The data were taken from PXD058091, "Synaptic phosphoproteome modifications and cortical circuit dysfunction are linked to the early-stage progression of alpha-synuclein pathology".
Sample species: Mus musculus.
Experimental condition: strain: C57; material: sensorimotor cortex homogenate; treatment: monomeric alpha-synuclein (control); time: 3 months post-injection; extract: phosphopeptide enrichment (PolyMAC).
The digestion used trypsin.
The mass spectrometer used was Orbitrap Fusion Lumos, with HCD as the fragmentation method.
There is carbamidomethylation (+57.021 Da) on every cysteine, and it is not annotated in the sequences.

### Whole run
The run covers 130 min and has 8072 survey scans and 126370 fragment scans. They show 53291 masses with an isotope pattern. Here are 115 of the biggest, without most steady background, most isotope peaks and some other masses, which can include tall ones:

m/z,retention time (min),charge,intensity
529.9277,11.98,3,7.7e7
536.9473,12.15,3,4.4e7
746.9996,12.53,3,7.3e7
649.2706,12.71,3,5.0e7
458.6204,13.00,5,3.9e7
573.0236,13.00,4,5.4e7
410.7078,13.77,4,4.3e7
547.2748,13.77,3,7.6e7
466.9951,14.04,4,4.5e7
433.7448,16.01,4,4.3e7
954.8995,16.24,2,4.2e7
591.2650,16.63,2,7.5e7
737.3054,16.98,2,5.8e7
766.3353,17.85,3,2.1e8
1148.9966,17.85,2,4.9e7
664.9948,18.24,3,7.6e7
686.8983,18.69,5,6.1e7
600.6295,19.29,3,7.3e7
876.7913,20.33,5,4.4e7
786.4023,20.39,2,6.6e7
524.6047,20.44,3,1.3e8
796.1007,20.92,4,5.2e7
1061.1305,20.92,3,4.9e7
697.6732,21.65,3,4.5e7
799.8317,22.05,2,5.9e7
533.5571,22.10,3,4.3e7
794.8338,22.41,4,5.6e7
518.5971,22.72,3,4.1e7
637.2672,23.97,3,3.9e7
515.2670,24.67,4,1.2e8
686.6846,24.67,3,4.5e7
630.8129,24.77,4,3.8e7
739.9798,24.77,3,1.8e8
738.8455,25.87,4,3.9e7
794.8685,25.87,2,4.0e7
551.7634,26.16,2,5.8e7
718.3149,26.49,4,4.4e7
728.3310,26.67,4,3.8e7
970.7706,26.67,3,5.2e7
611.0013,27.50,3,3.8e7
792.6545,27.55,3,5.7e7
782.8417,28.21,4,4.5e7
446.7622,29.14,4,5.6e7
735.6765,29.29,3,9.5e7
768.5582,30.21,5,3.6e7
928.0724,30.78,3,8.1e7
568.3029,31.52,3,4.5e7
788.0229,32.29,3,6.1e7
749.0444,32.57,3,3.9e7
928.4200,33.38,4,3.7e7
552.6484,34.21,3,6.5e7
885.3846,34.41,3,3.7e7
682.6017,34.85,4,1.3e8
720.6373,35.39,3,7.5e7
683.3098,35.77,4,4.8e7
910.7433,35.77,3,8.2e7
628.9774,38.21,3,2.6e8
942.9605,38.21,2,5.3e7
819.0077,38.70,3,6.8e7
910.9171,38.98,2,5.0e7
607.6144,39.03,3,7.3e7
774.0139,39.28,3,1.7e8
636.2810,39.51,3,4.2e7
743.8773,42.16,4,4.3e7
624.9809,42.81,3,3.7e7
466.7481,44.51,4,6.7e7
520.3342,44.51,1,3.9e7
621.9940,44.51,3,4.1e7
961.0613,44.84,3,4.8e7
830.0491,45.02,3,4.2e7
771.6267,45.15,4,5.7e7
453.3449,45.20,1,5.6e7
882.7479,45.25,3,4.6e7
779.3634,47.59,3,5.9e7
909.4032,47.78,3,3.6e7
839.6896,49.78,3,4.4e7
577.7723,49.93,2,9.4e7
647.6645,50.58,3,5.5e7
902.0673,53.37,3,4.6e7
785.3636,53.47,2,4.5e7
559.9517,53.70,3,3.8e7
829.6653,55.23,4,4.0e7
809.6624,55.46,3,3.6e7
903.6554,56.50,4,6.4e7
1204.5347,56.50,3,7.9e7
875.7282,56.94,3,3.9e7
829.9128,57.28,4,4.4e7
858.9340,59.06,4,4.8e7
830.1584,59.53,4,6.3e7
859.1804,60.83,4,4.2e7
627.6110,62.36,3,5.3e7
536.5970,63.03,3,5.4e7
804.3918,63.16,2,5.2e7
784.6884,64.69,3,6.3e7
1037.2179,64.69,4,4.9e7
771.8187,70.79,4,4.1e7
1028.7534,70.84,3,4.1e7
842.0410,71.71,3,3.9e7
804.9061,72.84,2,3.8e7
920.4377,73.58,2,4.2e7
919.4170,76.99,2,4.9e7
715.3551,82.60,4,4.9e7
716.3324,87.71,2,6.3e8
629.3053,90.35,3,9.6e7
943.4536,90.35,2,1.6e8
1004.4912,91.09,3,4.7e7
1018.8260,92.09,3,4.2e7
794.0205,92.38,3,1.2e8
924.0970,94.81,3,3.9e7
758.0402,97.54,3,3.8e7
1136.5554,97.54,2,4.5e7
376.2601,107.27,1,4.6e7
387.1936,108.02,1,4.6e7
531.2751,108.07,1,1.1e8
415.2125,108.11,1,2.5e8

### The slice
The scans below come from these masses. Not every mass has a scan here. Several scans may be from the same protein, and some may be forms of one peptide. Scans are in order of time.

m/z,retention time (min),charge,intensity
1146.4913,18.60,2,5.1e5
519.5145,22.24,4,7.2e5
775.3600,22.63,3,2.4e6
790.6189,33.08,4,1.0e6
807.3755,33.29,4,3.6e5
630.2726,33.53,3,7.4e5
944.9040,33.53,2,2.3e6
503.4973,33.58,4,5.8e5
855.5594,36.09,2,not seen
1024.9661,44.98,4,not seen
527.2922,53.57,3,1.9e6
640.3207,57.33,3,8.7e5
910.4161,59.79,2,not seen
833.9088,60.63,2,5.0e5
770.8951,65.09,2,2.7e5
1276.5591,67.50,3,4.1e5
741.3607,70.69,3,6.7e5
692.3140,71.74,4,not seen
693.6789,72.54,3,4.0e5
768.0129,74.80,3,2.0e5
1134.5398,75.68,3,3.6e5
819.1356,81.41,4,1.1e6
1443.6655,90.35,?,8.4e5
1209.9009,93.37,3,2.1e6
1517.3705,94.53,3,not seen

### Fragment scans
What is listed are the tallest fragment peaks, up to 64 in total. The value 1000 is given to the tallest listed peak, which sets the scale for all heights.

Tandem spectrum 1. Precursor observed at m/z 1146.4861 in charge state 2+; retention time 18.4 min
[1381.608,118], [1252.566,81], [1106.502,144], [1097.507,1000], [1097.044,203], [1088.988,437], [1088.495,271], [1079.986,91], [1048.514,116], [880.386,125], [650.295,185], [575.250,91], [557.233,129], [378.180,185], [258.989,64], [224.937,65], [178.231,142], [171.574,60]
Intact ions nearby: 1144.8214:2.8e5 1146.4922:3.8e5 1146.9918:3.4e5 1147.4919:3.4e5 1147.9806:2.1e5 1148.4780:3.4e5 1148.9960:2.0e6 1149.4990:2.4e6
Suggested sequence: RS(+79.97)SEDKQEMLQTEGSQCAK
Confidence: 45%
Runners-up: RSS(+79.97)EDKQEMLQTEGSQCAK (confidence 45%)
Localization is not certain.
Fragments explained for the first candidate: y3 at 378.18; y6 at 650.30; y8 at 880.39; y11 at 1252.57; y12 at 1381.61; b5-H3PO4 at 557.23; prec-H3PO4++ at 1097.51

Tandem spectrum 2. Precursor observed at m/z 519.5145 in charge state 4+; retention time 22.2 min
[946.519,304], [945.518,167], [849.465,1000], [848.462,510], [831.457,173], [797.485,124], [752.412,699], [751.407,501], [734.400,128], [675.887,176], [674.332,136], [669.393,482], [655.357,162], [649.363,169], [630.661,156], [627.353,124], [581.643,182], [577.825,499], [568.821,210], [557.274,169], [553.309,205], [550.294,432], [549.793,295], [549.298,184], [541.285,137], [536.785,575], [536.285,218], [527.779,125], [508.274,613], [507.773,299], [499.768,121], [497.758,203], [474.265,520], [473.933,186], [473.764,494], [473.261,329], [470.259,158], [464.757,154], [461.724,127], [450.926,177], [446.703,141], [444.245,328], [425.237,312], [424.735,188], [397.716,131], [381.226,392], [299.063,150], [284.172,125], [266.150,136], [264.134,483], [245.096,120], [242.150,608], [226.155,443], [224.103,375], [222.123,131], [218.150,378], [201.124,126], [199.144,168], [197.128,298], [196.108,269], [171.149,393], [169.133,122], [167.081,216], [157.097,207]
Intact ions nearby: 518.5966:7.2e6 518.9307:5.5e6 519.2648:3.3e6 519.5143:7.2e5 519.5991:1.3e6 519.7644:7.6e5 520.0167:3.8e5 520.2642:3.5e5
Suggested sequence: unidentified

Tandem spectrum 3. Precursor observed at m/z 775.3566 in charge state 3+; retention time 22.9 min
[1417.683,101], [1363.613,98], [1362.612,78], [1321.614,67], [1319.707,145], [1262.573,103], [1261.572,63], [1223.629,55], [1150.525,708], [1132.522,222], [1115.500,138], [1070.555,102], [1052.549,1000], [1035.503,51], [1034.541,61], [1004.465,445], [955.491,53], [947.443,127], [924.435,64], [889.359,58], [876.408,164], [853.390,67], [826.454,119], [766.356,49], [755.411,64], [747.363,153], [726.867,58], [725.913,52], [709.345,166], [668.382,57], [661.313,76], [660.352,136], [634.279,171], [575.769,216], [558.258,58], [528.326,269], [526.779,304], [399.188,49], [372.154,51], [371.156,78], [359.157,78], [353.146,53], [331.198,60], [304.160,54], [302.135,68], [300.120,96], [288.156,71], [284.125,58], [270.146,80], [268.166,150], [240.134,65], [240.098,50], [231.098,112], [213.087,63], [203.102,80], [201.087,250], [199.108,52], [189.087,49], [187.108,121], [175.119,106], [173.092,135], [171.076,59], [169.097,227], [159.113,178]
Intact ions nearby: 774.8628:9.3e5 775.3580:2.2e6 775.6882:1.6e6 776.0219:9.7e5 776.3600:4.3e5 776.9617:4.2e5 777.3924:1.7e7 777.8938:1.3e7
Suggested sequence: AETSESSGSAPAVPEASAS(+79.97)PKQR
Confidence: 90%
Runners-up: none
Peaks accounted for: y1 at 175.12; y4 at 528.33; y6 at 766.36; y7 at 853.39; y8 at 924.44; y10 at 1150.53; y10++ at 575.77; y13 at 1417.68; y13++ at 709.35; b2 at 201.09; b3 at 302.14; y6-H3PO4 at 668.38; y7-H3PO4 at 755.41; y8-H3PO4 at 826.45; y9-H3PO4 at 955.49; y10-H3PO4 at 1052.55; y10-H2O at 1132.52; y10-H3PO4++ at 526.78; y13-H3PO4 at 1319.71; y13-H3PO4++ at 660.35; b3-H2O at 284.13; b4-H2O at 371.16; b10-H2O at 889.36; a2 at 173.09; AP internal at 169.10; TS-H2O internal at 171.08; TS internal at 189.09; ET-CO internal at 203.10; ET-H2O internal at 213.09; ET internal at 231.10; APA internal at 240.13; PAV internal at 268.17; EASA internal at 359.16
Another precursor seems to contribute: SVTEQGAELSNEER/2 at m/z 774.86, with b2 at 187.11; b3 at 288.16; y2 at 304.16; y5 at 634.28; y6 at 747.36; y7 at 876.41; y8 at 947.44; y9 at 1004.47; y11 at 1261.57; y12 at 1362.61

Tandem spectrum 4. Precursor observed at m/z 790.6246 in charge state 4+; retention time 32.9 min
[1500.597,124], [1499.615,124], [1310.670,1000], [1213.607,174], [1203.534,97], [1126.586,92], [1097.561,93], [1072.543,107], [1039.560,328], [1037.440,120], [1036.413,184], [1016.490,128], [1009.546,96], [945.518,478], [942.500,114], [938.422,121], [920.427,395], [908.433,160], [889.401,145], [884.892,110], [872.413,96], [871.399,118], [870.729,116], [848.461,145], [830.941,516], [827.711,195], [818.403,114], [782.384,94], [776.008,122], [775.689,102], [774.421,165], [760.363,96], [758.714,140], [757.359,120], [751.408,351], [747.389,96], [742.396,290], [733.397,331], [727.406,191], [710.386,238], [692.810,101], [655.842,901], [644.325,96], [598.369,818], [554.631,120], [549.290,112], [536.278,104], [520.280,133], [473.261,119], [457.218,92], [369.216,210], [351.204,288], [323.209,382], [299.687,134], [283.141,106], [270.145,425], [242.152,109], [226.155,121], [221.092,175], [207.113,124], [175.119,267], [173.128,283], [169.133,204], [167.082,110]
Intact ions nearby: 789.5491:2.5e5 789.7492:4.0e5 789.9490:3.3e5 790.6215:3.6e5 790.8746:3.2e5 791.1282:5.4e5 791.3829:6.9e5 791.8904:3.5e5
Suggested sequence: YGGSVGSRSS(+79.97)PPATDPGPVPSSPSQEPPTKR
Confidence: 40%
Runners-up: YGGS(+79.97)VGSRSSPPATDPGPVPSSPSQEPPTKR (confidence 15%); YGGSVGSRS(+79.97)SPPATDPGPVPSSPSQEPPTKR (confidence 10%); YGGSVGSRSSPPAT(+79.97)DPGPVPSSPSQEPPTKR (confidence 10%)
Localization is not certain.
Fragments explained for the first candidate: y1 at 175.12; y5 at 598.37; y5++ at 299.69; y6 at 727.41; y8 at 942.50; y9 at 1039.56; y9++ at 520.28; y10 at 1126.59; y11 at 1213.61; y12 at 1310.67; y12++ at 655.84; y16++ at 830.94; b2 at 221.09; b15 at 1499.62; y4-H2O++ at 242.15; y6-NH3 at 710.39; b10-H3PO4 at 920.43; PAT internal at 270.15; PGPV internal at 351.20

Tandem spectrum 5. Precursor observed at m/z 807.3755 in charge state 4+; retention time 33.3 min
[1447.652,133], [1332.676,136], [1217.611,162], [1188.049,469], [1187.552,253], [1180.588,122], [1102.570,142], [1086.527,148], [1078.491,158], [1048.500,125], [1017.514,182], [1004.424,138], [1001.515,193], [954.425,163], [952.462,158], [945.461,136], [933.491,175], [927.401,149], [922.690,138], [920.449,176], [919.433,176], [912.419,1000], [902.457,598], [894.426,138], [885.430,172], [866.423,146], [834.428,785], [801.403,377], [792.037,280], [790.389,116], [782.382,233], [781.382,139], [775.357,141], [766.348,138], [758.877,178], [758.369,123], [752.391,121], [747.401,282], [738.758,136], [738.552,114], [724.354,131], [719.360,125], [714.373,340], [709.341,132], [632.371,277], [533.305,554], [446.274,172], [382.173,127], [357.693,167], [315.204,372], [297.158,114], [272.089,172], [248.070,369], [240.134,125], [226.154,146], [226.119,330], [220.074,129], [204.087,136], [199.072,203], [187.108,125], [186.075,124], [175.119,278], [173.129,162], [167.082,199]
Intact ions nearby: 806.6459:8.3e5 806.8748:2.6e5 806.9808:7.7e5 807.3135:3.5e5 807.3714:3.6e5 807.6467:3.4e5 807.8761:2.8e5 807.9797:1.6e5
Suggested sequence: KPGNNEGSGAPS(+79.97)PLSKSS(+79.97)PATTVTSPNSTPAK
Confidence: 45%
Runners-up: KPGNNEGSGAPS(+79.97)PLSKS(+79.97)SPATTVTSPNSTPAK (confidence 10%); KPGNNEGSGAPS(+79.97)PLS(+79.97)KSSPATTVTSPNSTPAK (confidence 10%); KPGNNEGSGAPSPLSKS(+79.97)S(+79.97)PATTVTSPNSTPAK (confidence 5%)
Localization is not certain.
Fragments explained for the first candidate: y3 at 315.20; y7 at 714.37; y7++ at 357.69; y8 at 801.40; y9 at 902.46; y10 at 1001.52; y11 at 1102.57; b2 at 226.15; b10 at 912.42; y9-NH3 at 885.43; b8-H2O at 766.35; b12-H3PO4 at 1078.49; b16-H3PO4++ at 752.39; b29-H2O++ at 1447.65; GAP internal at 226.12

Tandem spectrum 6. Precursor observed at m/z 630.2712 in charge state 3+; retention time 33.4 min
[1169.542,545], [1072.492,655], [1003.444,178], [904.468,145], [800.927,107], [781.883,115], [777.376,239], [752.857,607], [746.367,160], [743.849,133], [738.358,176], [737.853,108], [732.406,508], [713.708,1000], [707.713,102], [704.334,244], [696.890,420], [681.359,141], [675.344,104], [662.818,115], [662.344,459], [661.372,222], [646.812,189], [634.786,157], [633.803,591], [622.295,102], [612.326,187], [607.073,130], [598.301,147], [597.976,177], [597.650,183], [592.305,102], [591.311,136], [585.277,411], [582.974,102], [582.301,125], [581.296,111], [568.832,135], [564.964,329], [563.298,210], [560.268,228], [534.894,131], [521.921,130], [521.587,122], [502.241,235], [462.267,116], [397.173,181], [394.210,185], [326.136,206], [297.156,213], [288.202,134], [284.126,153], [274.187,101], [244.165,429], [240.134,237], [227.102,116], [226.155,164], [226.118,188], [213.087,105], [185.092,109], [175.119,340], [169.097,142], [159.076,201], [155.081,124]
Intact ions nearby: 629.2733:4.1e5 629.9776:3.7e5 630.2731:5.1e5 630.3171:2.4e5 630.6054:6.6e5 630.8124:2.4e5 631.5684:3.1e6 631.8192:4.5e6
Suggested sequence: (+42.01)-ADPAAGPPPS(+79.97)EGEESTVR
Confidence: 99%
Runners-up: none
Peaks accounted for: y1 at 175.12; y2 at 274.19; y4 at 462.27; y5 at 591.31; y7 at 777.38; b3 at 326.14; b4 at 397.17; y10-H3PO4 at 1072.49; y11-H3PO4 at 1169.54; y11-H3PO4++ at 585.28; y12-H3PO4++ at 633.80; y16-H3PO4++ at 781.88; AGP internal at 226.12; PAA internal at 240.13; DPA internal at 284.13; PAAG internal at 297.16; PAAGP internal at 394.21

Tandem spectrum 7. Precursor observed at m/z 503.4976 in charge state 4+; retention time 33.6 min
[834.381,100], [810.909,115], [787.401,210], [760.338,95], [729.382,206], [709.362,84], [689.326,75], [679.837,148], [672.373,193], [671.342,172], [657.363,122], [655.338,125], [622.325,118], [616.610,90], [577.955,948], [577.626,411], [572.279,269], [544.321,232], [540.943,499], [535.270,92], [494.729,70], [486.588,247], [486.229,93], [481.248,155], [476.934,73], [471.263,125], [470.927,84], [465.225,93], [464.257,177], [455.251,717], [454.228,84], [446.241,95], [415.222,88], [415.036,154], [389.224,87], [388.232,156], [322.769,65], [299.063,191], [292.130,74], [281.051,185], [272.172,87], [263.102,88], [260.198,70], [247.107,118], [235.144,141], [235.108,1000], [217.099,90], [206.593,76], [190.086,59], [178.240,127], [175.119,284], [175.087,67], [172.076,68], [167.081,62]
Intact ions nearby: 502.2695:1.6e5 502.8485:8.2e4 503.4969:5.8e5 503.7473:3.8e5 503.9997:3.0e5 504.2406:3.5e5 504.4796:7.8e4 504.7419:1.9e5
Suggested sequence: DFQYVDRDGKDQGVNVR
Confidence: 99%
Runners-up: none
Peaks accounted for: y1 at 175.12; y3 at 388.23; y5 at 544.32; y6 at 672.37; y7 at 787.40; y11++ at 622.33; y11+++ at 415.22; y12++ at 679.84; y13++ at 729.38; y13+++ at 486.59; y14++ at 810.91; y14+++ at 540.94; b2 at 263.10; y10-H2O++ at 535.27; y12-NH3++ at 671.34; a2 at 235.11; VDRD internal at 486.23

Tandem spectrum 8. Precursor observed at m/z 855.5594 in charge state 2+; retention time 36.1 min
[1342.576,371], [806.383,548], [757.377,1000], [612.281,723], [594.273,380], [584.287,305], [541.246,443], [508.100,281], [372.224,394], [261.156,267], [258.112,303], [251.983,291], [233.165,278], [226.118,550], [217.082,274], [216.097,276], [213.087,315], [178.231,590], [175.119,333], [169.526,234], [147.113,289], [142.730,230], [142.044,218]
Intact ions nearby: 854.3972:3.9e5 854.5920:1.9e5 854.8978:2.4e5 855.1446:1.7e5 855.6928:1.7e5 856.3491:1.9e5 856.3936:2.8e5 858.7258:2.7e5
Suggested sequence: unidentified

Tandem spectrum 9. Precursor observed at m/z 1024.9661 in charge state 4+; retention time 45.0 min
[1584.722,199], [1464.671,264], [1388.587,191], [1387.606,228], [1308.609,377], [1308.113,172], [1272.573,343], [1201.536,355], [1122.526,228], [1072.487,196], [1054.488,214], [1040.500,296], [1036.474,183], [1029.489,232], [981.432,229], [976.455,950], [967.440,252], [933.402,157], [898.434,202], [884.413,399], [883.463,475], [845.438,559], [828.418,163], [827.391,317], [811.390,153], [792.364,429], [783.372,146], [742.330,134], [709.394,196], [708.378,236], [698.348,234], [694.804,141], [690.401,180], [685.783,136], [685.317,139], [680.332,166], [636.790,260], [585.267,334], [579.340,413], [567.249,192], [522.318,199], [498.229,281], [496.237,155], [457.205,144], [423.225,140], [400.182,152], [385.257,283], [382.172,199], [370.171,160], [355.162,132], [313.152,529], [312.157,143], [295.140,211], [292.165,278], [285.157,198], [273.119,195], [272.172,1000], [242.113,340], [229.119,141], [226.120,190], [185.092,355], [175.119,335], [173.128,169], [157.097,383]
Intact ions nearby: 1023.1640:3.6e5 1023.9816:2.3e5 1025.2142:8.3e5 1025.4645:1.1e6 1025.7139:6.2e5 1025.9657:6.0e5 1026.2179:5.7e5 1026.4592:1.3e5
Suggested sequence: SPGASGQLEASSPSQGSVEYKPSPSPVDAGDS(+79.97)DHEGHIPR
Confidence: 99%
Runners-up: none
Peaks accounted for: y1 at 175.12; y2 at 272.17; y3 at 385.26; y4 at 522.32; y5 at 579.34; y6 at 708.38; y7 at 845.44; y7++ at 423.23; y12++ at 685.78; y17++ at 933.40; y27++ at 1464.67; b2 at 185.09; b3 at 242.11; b4 at 313.15; b5 at 400.18; b6 at 457.21; b7 at 585.27; b8 at 698.35; b9 at 827.39; b10 at 898.43; b12 at 1072.49; y7-NH3 at 828.42; y9-H3PO4 at 1029.49; y11-H3PO4 at 1201.54; y12-H3PO4 at 1272.57; y12-H3PO4++ at 636.79; y13-H3PO4 at 1387.61; y15-H3PO4++ at 792.36; y17-H3PO4++ at 884.41; y19-H3PO4++ at 976.46; y20-H3PO4++ at 1040.50; y25-H3PO4++ at 1308.11; b4-H2O at 295.14; b5-H2O at 382.17; b7-H2O at 567.25; b8-H2O at 680.33; b11-H2O at 967.44; b12-H2O at 1054.49; a2 at 157.10; a4 at 285.16; PGA internal at 226.12; VE internal at 229.12; SGQ internal at 273.12; YK internal at 292.17; PVD internal at 312.16; PSQG internal at 370.17; PGASGQ internal at 498.23; y25-H3PO4++ isotope at 1308.61

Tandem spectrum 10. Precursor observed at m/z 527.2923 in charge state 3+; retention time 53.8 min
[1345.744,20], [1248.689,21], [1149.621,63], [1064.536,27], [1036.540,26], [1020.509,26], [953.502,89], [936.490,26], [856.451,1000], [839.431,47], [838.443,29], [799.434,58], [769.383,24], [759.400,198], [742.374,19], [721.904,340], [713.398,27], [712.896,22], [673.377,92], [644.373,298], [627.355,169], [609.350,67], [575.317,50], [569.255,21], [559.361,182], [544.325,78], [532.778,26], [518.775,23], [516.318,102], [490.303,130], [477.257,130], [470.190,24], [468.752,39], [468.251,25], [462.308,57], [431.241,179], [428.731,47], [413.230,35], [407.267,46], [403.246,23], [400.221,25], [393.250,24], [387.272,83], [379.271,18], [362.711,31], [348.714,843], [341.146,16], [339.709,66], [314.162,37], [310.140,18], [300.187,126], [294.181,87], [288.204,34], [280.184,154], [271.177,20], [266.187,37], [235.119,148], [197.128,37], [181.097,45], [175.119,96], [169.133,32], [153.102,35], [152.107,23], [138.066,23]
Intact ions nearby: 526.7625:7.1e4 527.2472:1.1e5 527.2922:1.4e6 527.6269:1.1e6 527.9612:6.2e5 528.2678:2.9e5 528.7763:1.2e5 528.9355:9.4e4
Suggested sequence: HPPVLT(-18.01)PPDQEVIR
Confidence: 90%
Runners-up: none
Peaks accounted for: y1 at 175.12; y2 at 288.20; y3 at 387.27; y4 at 516.32; y5 at 644.37; y6 at 759.40; y7 at 856.45; y7++ at 428.73; y8 at 953.50; y8++ at 477.26; y9 at 1036.54; y9++ at 518.78; y10 at 1149.62; y10++ at 575.32; y11 at 1248.69; y12 at 1345.74; y12++ at 673.38; y13++ at 721.90; b2 at 235.12; b4 at 431.24; b5 at 544.33; b6 at 627.36; b7++ at 362.71; b9 at 936.49; b9++ at 468.75; b10++ at 532.78; y2-NH3 at 271.18; y6-NH3 at 742.37; y7-H2O at 838.44; y7-NH3 at 839.43; y8-H2O++ at 468.25; y13-H2O++ at 712.90; y13-NH3++ at 713.40; b3-H2O at 314.16; b4-H2O at 413.23; b6-H2O at 609.35; a4 at 403.25; T(-18.01)P-CO internal at 153.10; PV-CO internal at 169.13; T(-18.01)P internal at 181.10; PV internal at 197.13; PPV internal at 294.18; PPD internal at 310.14; PDQ internal at 341.15; PVLT(-18.01) internal at 393.25; PPVL internal at 407.27; PDQE internal at 470.19; PPVLT(-18.01) internal at 490.30; PDQEV internal at 569.26

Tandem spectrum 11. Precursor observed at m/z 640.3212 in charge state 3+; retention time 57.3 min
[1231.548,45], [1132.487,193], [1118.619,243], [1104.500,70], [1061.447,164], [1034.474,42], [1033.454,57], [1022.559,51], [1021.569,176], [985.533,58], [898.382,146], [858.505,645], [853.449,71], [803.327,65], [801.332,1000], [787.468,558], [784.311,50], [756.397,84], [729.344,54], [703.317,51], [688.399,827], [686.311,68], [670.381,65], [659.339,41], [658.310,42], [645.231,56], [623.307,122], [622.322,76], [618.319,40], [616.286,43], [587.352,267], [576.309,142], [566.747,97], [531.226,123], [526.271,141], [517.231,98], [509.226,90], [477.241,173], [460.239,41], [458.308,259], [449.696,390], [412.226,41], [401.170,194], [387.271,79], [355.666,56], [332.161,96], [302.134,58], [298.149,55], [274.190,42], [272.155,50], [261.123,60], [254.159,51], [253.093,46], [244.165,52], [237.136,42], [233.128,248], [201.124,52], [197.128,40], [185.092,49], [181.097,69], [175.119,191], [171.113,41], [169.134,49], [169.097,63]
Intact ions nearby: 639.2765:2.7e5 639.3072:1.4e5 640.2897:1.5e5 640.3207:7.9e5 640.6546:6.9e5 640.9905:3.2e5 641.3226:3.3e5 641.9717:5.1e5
Suggested sequence: RPSANCDPYAVTEAIVR
Confidence: 99%
Runners-up: none
Peaks accounted for: y1 at 175.12; y2 at 274.19; y3 at 387.27; y4 at 458.31; y5 at 587.35; y6 at 688.40; y7 at 787.47; y8 at 858.51; y9 at 1021.57; y10 at 1118.62; b2 at 254.16; b4 at 412.23; b5 at 526.27; b6 at 686.31; b7 at 801.33; b7++ at 401.17; b8 at 898.38; b8++ at 449.70; b9 at 1061.45; b9++ at 531.23; b10 at 1132.49; b10++ at 566.75; b11 at 1231.55; b11++ at 616.29; y6-H2O at 670.38; b2-NH3 at 237.14; b7-NH3 at 784.31; a6 at 658.31; a9 at 1033.45; AV internal at 171.11; PS internal at 185.09; VT internal at 201.12; PY-CO internal at 233.13; PY internal at 261.12; TEA internal at 302.13; PYA internal at 332.16; PSANCD internal at 645.23

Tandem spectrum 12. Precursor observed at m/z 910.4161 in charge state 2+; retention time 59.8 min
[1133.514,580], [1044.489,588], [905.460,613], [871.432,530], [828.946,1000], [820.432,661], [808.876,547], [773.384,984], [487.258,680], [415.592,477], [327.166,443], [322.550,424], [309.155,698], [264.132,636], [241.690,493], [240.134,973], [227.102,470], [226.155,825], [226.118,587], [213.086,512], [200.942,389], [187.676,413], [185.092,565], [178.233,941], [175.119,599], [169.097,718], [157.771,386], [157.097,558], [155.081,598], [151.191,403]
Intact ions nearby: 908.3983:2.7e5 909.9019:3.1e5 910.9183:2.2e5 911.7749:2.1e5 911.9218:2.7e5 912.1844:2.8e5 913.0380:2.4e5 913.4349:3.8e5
Suggested sequence: not identified

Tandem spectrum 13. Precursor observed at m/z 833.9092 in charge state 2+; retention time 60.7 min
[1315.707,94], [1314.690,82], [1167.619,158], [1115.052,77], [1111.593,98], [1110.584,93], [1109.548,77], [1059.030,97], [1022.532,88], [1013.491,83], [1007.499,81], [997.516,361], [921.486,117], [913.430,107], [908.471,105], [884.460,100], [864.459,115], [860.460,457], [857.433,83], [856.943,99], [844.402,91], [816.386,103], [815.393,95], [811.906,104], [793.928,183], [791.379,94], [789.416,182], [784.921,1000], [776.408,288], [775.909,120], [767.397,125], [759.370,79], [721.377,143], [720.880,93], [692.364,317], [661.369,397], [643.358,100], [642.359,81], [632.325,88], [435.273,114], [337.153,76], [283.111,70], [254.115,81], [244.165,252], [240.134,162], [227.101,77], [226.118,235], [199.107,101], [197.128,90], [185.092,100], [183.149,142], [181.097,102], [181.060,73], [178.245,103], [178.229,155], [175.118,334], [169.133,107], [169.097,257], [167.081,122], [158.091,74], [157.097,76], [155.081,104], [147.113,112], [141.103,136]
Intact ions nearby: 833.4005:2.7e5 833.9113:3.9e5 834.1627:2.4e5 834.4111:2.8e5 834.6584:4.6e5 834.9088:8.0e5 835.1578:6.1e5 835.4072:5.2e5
Suggested sequence: KGS(+79.97)FGLHAQPEFLR
Confidence: 99%
Runners-up: none
Peaks accounted for: y1 at 175.12; y3 at 435.27; y5 at 661.37; y6 at 789.42; y7 at 860.46; y8 at 997.52; y9 at 1110.58; y10 at 1167.62; y11 at 1314.69; y1-NH3 at 158.09; y5-H2O at 643.36; y12-H3PO4++ at 692.36; y13-H3PO4++ at 720.88; b2-NH3 at 169.10; b9-H3PO4 at 908.47; prec-H3PO4++ at 784.92; PE-CO internal at 199.11; QP internal at 226.12; PE internal at 227.10; y13-H3PO4++ isotope at 721.38; y9 isotope at 1111.59

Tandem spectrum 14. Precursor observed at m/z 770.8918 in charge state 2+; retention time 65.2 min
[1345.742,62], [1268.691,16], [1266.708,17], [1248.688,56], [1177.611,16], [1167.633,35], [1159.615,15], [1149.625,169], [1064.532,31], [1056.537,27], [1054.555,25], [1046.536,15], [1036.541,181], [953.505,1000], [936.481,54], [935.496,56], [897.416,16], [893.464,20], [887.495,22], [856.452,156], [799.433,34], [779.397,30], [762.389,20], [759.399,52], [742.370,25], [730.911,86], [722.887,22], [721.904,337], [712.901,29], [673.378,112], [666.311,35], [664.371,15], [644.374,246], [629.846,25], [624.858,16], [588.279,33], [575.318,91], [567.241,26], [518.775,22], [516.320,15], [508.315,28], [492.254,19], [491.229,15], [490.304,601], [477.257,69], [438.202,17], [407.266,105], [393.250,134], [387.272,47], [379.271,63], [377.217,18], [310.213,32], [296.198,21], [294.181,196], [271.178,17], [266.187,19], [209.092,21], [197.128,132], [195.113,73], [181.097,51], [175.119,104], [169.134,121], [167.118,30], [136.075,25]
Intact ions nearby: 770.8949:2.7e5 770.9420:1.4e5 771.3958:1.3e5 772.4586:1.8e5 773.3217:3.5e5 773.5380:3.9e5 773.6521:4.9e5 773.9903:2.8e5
Against scan 10, this peptide measures about 39.09 Da lighter. The peaks in common include scan 10's y1, y3, y5, y6, y7, y8 and y8++. Moved by the same mass: that scan's b6 to 588.28 (b5 here), b9 to 897.42 (b8 here).
Suggested sequence: PPVLT(+79.97)PPDQEVIR
Confidence: 99%
Runners-up: none
Peaks accounted for: y1 at 175.12; y3 at 387.27; y5 at 644.37; y6 at 759.40; y7 at 856.45; y8 at 953.51; y8++ at 477.26; b2 at 195.11; b3 at 294.18; b4 at 407.27; b5 at 588.28; b8 at 897.42; y2-NH3 at 271.18; y6-NH3 at 742.37; y8-H2O at 935.50; y8-NH3 at 936.48; y9-H3PO4 at 1036.54; y9-H3PO4++ at 518.78; y10-H3PO4 at 1149.63; y10-H3PO4++ at 575.32; y11-H3PO4 at 1248.69; y12-H3PO4 at 1345.74; y12-H3PO4++ at 673.38; b5-H3PO4 at 490.30; b8-H3PO4 at 799.43; b10-H3PO4 at 1056.54; b12-H3PO4 at 1268.69; a2 at 167.12; a3 at 266.19; a4 at 379.27; prec-H3PO4++ at 721.90; PV-CO internal at 169.13; PV internal at 197.13; PVL internal at 310.21; PPDQ internal at 438.20; PVLT(+79.97) internal at 491.23; PPDQE internal at 567.24; PPDQEV internal at 666.31

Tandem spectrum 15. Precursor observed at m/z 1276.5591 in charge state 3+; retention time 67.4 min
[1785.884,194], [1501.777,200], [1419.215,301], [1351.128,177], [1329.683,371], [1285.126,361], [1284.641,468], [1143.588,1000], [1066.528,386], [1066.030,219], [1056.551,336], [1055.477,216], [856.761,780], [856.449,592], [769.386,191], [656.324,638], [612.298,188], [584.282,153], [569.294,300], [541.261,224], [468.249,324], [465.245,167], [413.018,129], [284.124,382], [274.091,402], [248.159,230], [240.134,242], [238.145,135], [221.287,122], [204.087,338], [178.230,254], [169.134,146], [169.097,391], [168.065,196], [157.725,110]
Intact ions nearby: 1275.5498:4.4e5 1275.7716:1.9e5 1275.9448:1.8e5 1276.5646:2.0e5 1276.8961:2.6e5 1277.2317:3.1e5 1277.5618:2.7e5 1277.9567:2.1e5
Suggested sequence: SPVQEASS(+79.97)ATDTDTNSQEDPADTASVSSLSLSTGYTK
Confidence: 25%
Runners-up: SPVQEASSATDTDTNS(+79.97)QEDPADTASVSSLSLSTGYTK (confidence 15%); SPVQEASSAT(+79.97)DTDTNSQEDPADTASVSSLSLSTGYTK (confidence 15%); SPVQEAS(+79.97)SATDTDTNSQEDPADTASVSSLSLSTGYTK (confidence 10%)
Localization is not certain.
Fragments explained for the first candidate: y2 at 248.16; y4 at 468.25; y5 at 569.29; y6 at 656.32; y8 at 856.45; y10 at 1056.55; y11 at 1143.59; y13 at 1329.68; y15 at 1501.78; b5 at 541.26; b6 at 612.30; b11-H3PO4 at 1055.48; PA internal at 169.10; DPA internal at 284.12

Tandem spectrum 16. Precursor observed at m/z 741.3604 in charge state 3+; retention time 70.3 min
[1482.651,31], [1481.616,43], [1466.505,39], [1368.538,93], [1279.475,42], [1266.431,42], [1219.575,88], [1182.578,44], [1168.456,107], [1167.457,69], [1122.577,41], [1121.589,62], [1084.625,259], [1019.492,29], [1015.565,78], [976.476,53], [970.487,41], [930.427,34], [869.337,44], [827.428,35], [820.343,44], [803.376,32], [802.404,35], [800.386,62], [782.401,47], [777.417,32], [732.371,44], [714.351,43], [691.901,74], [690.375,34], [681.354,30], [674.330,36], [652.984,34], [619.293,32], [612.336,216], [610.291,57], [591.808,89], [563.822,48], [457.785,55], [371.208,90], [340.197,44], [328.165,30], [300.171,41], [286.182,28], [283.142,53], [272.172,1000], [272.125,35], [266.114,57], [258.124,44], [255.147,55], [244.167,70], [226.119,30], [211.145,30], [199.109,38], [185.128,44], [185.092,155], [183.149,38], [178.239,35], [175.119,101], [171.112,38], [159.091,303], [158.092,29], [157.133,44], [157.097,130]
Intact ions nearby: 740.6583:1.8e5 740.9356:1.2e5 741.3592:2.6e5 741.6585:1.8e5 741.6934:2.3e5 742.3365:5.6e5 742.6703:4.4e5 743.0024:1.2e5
Suggested sequence: SPSPTFSWLPNKTS(+79.97)PPSSPK
Confidence: 85%
Runners-up: SPSPTFSWLPNKT(+79.97)SPPSSPK (confidence 5%)
Localization is not certain.
Fragments explained for the first candidate: y2 at 244.17; y6 at 612.34; y11 at 1219.58; y11++ at 610.29; y18++ at 1019.49; b2 at 185.09; b3 at 272.13; y7-H3PO4 at 681.35; y8-H3PO4 at 782.40; y11-H3PO4 at 1121.59; a2 at 157.10; PNK internal at 340.20; PTFSW internal at 619.29; PTFSWL internal at 732.37; imm(W) at 159.09

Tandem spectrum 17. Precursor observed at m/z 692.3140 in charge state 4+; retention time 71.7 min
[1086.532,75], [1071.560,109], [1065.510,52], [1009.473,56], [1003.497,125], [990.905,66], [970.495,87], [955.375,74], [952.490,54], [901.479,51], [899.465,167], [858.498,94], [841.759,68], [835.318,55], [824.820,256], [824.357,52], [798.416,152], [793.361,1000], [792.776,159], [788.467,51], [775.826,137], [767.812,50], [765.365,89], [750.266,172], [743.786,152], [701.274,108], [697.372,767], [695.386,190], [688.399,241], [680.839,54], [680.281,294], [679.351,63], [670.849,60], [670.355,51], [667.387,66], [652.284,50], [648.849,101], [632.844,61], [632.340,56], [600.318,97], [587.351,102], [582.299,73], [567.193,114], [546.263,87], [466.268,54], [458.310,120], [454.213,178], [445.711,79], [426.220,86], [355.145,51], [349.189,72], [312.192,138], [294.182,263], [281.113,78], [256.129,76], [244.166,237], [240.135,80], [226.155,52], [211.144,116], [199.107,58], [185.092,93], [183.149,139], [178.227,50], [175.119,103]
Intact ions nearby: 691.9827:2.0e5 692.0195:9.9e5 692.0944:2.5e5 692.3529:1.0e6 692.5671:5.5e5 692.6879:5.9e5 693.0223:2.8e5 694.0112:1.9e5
Against scan 11, the neutral mass is about 847.29 Da heavier. The peaks in common include that scan's y1, y4, y5, y6 and y8. Shifted by that mass, divided by the ion's charge: that scan's b7++ to 824.82 (b13++ here).
Suggested sequence: GYFEDRRPS(+79.97)ANCDPYAVTEAIVR
Confidence: 85%
Runners-up: none
Peaks accounted for: y1 at 175.12; y4 at 458.31; y5 at 587.35; y5++ at 294.18; y6 at 688.40; y8 at 858.50; b13++ at 824.82; y19-H3PO4++ at 1086.53; b7-NH3++ at 454.21; b13-H3PO4++ at 775.83; b14-H3PO4++ at 824.36

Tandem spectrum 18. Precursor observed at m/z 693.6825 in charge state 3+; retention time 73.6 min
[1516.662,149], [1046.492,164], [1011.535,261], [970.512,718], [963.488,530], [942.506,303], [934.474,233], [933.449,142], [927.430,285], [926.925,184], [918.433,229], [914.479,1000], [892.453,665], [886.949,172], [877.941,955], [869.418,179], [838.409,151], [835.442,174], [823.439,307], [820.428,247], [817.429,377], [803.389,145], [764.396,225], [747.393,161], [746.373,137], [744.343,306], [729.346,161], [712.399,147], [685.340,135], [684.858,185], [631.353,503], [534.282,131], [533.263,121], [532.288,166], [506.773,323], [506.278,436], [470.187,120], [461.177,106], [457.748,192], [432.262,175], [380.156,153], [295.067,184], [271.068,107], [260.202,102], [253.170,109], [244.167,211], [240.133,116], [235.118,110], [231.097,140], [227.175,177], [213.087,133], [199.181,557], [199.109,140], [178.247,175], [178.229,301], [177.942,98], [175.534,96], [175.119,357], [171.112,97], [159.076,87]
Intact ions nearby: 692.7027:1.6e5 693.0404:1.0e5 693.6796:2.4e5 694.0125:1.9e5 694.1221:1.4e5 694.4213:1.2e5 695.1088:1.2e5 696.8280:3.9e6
Suggested sequence: LLDAQRGS(+79.97)FPPWVQQTR
Confidence: 99%
Runners-up: none
Peaks accounted for: y1 at 175.12; y4 at 532.29; y5 at 631.35; y6 at 817.43; y7 at 914.48; y7++ at 457.75; y8 at 1011.54; y8++ at 506.28; y14++ at 869.42; y15++ at 926.93; b2 at 227.18; b14++ at 838.41; y14-H3PO4++ at 820.43; y15-H3PO4++ at 877.94; y15-NH3++ at 918.43; y16-H3PO4++ at 934.47; b8-H3PO4 at 823.44; b9-H3PO4 at 970.51; b10-H3PO4++ at 534.28; a2 at 199.18; y15++ isotope at 927.43

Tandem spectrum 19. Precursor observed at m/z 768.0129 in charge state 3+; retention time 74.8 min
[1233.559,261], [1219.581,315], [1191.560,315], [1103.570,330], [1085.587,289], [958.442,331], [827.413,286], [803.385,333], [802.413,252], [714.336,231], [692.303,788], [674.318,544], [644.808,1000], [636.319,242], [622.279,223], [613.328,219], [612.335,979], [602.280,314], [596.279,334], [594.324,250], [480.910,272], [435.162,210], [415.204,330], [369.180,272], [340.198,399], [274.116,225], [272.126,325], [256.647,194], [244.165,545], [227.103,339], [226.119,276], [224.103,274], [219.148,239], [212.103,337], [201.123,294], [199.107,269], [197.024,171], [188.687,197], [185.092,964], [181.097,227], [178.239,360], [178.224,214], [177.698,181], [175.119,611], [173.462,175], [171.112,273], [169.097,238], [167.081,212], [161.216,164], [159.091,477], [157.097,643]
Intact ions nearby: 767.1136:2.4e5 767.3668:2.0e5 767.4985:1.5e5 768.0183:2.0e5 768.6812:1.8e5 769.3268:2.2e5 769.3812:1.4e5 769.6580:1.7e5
Suggested sequence: S(+79.97)PSPTFSWLPNKTSPPSS(+79.97)PK
Confidence: 10%
Runners-up: SPSPT(+79.97)FSWLPNKTSPPSS(+79.97)PK (confidence 10%); SPS(+79.97)PTFSWLPNKTSPPSS(+79.97)PK (confidence 10%); SPSPT(+79.97)FSWLPNKTS(+79.97)PPSSPK (confidence 10%)
Localization is not certain.
Fragments explained for the first candidate: y2 at 244.17; y6 at 692.30; y11 at 1219.58; y14++ at 803.39; y3-H3PO4++ at 157.10; y6-H3PO4 at 594.32; b2-H3PO4 at 167.08; PNK internal at 340.20; SPPS internal at 369.18; imm(W) at 159.09

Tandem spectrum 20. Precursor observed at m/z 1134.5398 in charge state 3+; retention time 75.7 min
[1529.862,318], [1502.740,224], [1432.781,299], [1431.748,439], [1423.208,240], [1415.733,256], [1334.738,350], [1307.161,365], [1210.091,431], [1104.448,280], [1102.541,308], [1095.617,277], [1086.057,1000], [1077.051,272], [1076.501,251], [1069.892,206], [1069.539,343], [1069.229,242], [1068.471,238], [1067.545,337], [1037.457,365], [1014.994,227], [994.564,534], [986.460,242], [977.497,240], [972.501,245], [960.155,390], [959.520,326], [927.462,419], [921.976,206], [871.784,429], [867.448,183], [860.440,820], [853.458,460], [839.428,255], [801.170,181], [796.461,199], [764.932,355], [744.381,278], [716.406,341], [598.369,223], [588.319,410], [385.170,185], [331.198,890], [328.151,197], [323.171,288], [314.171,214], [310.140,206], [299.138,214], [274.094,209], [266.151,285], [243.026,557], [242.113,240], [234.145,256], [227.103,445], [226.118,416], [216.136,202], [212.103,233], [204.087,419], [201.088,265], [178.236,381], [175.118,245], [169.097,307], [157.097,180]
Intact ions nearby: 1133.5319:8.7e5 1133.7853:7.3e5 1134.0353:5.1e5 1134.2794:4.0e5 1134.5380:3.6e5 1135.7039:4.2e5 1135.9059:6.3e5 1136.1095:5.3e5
Suggested sequence: SPGAFDMSGVGGSLAESVGS(+79.97)PPPAATPTPTPPTRK
Confidence: 25%
Runners-up: S(+79.97)PGAFDMSGVGGSLAESVGSPPPAATPTPTPPTRK (confidence 20%); SPGAFDMSGVGGSLAES(+79.97)VGSPPPAATPTPTPPTRK (confidence 5%); SPGAFDMS(+79.97)GVGGSLAESVGSPPPAATPTPTPPTRK (confidence 5%)
Localization is not certain.
Fragments explained for the first candidate: y5 at 598.37; y7 at 796.46; y9 at 994.56; y10 at 1095.62; y13 at 1334.74; y14++ at 716.41; y15++ at 764.93; b3 at 242.11; y16-H2O++ at 839.43; a2 at 157.10

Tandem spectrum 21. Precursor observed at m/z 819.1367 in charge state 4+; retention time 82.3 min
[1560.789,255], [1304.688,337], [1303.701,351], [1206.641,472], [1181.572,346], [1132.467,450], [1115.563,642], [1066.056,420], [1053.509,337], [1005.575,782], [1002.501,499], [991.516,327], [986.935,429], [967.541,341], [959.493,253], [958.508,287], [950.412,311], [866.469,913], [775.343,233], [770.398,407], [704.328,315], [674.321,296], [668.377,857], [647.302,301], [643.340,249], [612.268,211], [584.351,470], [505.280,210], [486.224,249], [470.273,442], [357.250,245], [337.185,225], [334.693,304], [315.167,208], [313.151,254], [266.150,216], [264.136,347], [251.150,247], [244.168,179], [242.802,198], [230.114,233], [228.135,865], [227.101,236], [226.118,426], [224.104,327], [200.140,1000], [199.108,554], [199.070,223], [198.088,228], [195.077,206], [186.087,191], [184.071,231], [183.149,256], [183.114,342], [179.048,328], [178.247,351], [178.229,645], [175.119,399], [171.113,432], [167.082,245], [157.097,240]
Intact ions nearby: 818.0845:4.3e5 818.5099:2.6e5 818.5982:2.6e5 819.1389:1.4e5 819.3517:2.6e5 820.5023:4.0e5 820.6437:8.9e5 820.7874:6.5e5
Suggested sequence: S(+79.97)PGAFDMSGVGGSLAESVGSPPPAATPTPTPPTR
Confidence: 30%
Runners-up: SPGAFDMS(+79.97)GVGGSLAESVGSPPPAATPTPTPPTR (confidence 25%); SPGAFDMSGVGGSLAESVGS(+79.97)PPPAATPTPTPPTR (confidence 15%); SPGAFDMSGVGGSLAES(+79.97)VGSPPPAATPTPTPPTR (confidence 5%)
Localization is not certain.
Fragments explained for the first candidate: y1 at 175.12; y4 at 470.27; y6 at 668.38; y6++ at 334.69; y8 at 866.47; y12 at 1206.64; y13 at 1303.70; y22++ at 1066.06; y13-H2O++ at 643.34; b2-H3PO4 at 167.08; b3-H3PO4 at 224.10; b13-H3PO4 at 1132.47; PGA internal at 226.12; PPA internal at 266.15; GGSL internal at 315.17; PPAA internal at 337.19

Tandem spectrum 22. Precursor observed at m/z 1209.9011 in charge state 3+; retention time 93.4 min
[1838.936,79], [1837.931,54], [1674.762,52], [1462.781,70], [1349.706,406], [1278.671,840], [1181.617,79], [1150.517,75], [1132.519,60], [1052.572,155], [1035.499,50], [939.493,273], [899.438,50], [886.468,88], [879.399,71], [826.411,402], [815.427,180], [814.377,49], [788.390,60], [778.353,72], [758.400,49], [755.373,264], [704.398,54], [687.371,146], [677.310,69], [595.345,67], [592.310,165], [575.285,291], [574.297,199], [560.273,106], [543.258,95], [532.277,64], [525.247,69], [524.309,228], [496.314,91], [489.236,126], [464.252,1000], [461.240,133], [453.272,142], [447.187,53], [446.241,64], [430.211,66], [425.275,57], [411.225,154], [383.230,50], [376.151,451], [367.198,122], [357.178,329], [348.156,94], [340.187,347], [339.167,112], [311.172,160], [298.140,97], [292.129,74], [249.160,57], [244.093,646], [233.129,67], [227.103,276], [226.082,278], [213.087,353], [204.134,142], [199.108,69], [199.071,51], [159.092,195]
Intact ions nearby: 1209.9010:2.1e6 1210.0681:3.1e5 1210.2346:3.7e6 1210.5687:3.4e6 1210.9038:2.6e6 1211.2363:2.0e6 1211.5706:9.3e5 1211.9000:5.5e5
Suggested sequence: ENIWDGVTTKTFCGT(+79.97)PDYIAPEIIAYQPYGK
Confidence: 45%
Runners-up: ENIWDGVT(+79.97)TKTFCGTPDYIAPEIIAYQPYGK (confidence 20%); ENIWDGVTT(+79.97)KTFCGTPDYIAPEIIAYQPYGK (confidence 15%); ENIWDGVTTKT(+79.97)FCGTPDYIAPEIIAYQPYGK (confidence 15%)
Localization is not certain.
Fragments explained for the first candidate: y2 at 204.13; y3 at 367.20; y4 at 464.25; y5 at 592.31; y6 at 755.37; y7 at 826.41; y8 at 939.49; y9 at 1052.57; y10 at 1181.62; y11 at 1278.67; y12 at 1349.71; y16 at 1837.93; b2 at 244.09; b3 at 357.18; b4 at 543.26; b7 at 814.38; y4-H2O at 446.24; y5-NH3 at 575.29; b2-H2O at 226.08; b3-H2O at 339.17; b4-H2O at 525.25; PE-CO internal at 199.11; PD internal at 213.09; PE internal at 227.10; YQ internal at 292.13; APE internal at 298.14; PEI internal at 340.19; PDY internal at 376.15; IAPE internal at 411.23; PEII internal at 453.27; PDYI internal at 489.24; PEIIA internal at 524.31; PDYIA internal at 560.27; PEIIAY internal at 687.37; imm(W) at 159.09; y16 isotope at 1838.94

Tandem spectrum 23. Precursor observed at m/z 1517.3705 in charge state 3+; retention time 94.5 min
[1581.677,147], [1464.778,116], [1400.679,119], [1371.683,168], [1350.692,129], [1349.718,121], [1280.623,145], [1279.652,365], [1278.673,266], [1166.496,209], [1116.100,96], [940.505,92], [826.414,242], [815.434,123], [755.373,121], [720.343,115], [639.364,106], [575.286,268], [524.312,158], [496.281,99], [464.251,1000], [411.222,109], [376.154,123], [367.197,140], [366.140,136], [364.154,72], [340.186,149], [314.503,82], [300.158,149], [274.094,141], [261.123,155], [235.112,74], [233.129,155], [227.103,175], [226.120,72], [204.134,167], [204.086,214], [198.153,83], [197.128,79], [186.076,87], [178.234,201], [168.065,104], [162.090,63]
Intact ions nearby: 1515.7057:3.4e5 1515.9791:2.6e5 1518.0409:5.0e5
Suggested sequence: IADFGMCKENIWDGVTTKTFCGT(+79.97)PDYIAPEIIAYQPYGK
Confidence: 35%
Runners-up: IADFGMCKENIWDGVTTKT(+79.97)FCGTPDYIAPEIIAYQPYGK (confidence 5%); IADFGMCKENIWDGVT(+79.97)TKTFCGTPDYIAPEIIAYQPYGK (confidence 5%); IADFGMCKENIWDGVTT(+79.97)KTFCGTPDYIAPEIIAYQPYGK (confidence 5%)
Localization is not certain.
Fragments explained for the first candidate: y2 at 204.13; y3 at 367.20; y4 at 464.25; y6 at 755.37; y7 at 826.41; y11 at 1278.67; y12 at 1349.72; b3 at 300.16; b10 at 1166.50; y5-NH3 at 575.29; PEI internal at 340.19; PDY internal at 376.15; IAPE internal at 411.22; PEIIA internal at 524.31

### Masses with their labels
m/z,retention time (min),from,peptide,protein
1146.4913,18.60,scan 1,RS(+79.97)SEDKQEMLQTEGSQCAK (site uncertain),Atp6v1h
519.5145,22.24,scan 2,unknown,-
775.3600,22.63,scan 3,AETSESSGSAPAVPEASAS(+79.97)PKQR,Mecp2
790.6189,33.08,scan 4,YGGSVGSRSS(+79.97)PPATDPGPVPSSPSQEPPTKR (only a guess),"Ubxn1, if the peptide is right"
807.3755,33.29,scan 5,KPGNNEGSGAPS(+79.97)PLSKSS(+79.97)PATTVTSPNSTPAK (only a guess),"Snap91, if the peptide is right"
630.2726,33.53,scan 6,(+42.01)-ADPAAGPPPS(+79.97)EGEESTVR,Prkcb (or a close relative)
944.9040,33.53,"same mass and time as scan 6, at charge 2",(+42.01)-ADPAAGPPPS(+79.97)EGEESTVR,Prkcb (or a close relative)
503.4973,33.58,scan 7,DFQYVDRDGKDQGVNVR,Epn1
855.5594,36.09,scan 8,unknown,-
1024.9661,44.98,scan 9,SPGASGQLEASSPSQGSVEYKPSPSPVDAGDS(+79.97)DHEGHIPR,Kndc1
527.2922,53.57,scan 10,HPPVLT(-18.01)PPDQEVIR,Prkcb
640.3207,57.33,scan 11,RPSANCDPYAVTEAIVR,Glul
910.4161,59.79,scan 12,unknown,-
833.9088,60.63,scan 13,KGS(+79.97)FGLHAQPEFLR,Pitpnm3
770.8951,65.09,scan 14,PPVLT(+79.97)PPDQEVIR,Prkcb
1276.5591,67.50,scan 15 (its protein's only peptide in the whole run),SPVQEASS(+79.97)ATDTDTNSQEDPADTASVSSLSLSTGYTK (only a guess),"Fam91a1, if the peptide is right (rests on one peptide)"
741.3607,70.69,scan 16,SPSPTFSWLPNKTS(+79.97)PPSSPK (site uncertain),Pcyt1b
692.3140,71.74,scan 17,GYFEDRRPS(+79.97)ANCDPYAVTEAIVR,Glul
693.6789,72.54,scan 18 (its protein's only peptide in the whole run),LLDAQRGS(+79.97)FPPWVQQTR,Syngap1 (rests on one peptide)
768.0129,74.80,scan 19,S(+79.97)PSPTFSWLPNKTSPPSS(+79.97)PK (only a guess),"Pcyt1b, if the peptide is right"
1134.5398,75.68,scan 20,SPGAFDMSGVGGSLAESVGS(+79.97)PPPAATPTPTPPTRK (only a guess),"Epn1, if the peptide is right"
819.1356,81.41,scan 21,S(+79.97)PGAFDMSGVGGSLAESVGSPPPAATPTPTPPTR (site uncertain),Epn1
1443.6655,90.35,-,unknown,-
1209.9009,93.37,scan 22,ENIWDGVTTKTFCGT(+79.97)PDYIAPEIIAYQPYGK (site uncertain),Prkcb (or a close relative)
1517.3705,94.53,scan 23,IADFGMCKENIWDGVTTKTFCGT(+79.97)PDYIAPEIIAYQPYGK (only a guess),"Prkcb (or a close relative), if the peptide is right"

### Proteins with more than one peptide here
- Scans 6, 10, 14 and 22: 4 peptides of Isoform Beta-II of Protein kinase C beta type (Prkcb, P68404-2). These scans cover residues 2-19, 490-520 and 636-649 of its 673 residues. 2 of the peptides could also come from a close relative. Scan 23 may belong here too.
- Scans 7 and 21: 2 peptides of Epsin-1 (Epn1, Q80VP1). These scans cover residues 108-124 and 434-467 of its 575 residues. Scan 20 may belong here too.
- Scans 11 and 17: 2 peptides of Glutamine synthetase (Glul, P15105). These scans cover residues 335-357 of its 373 residues.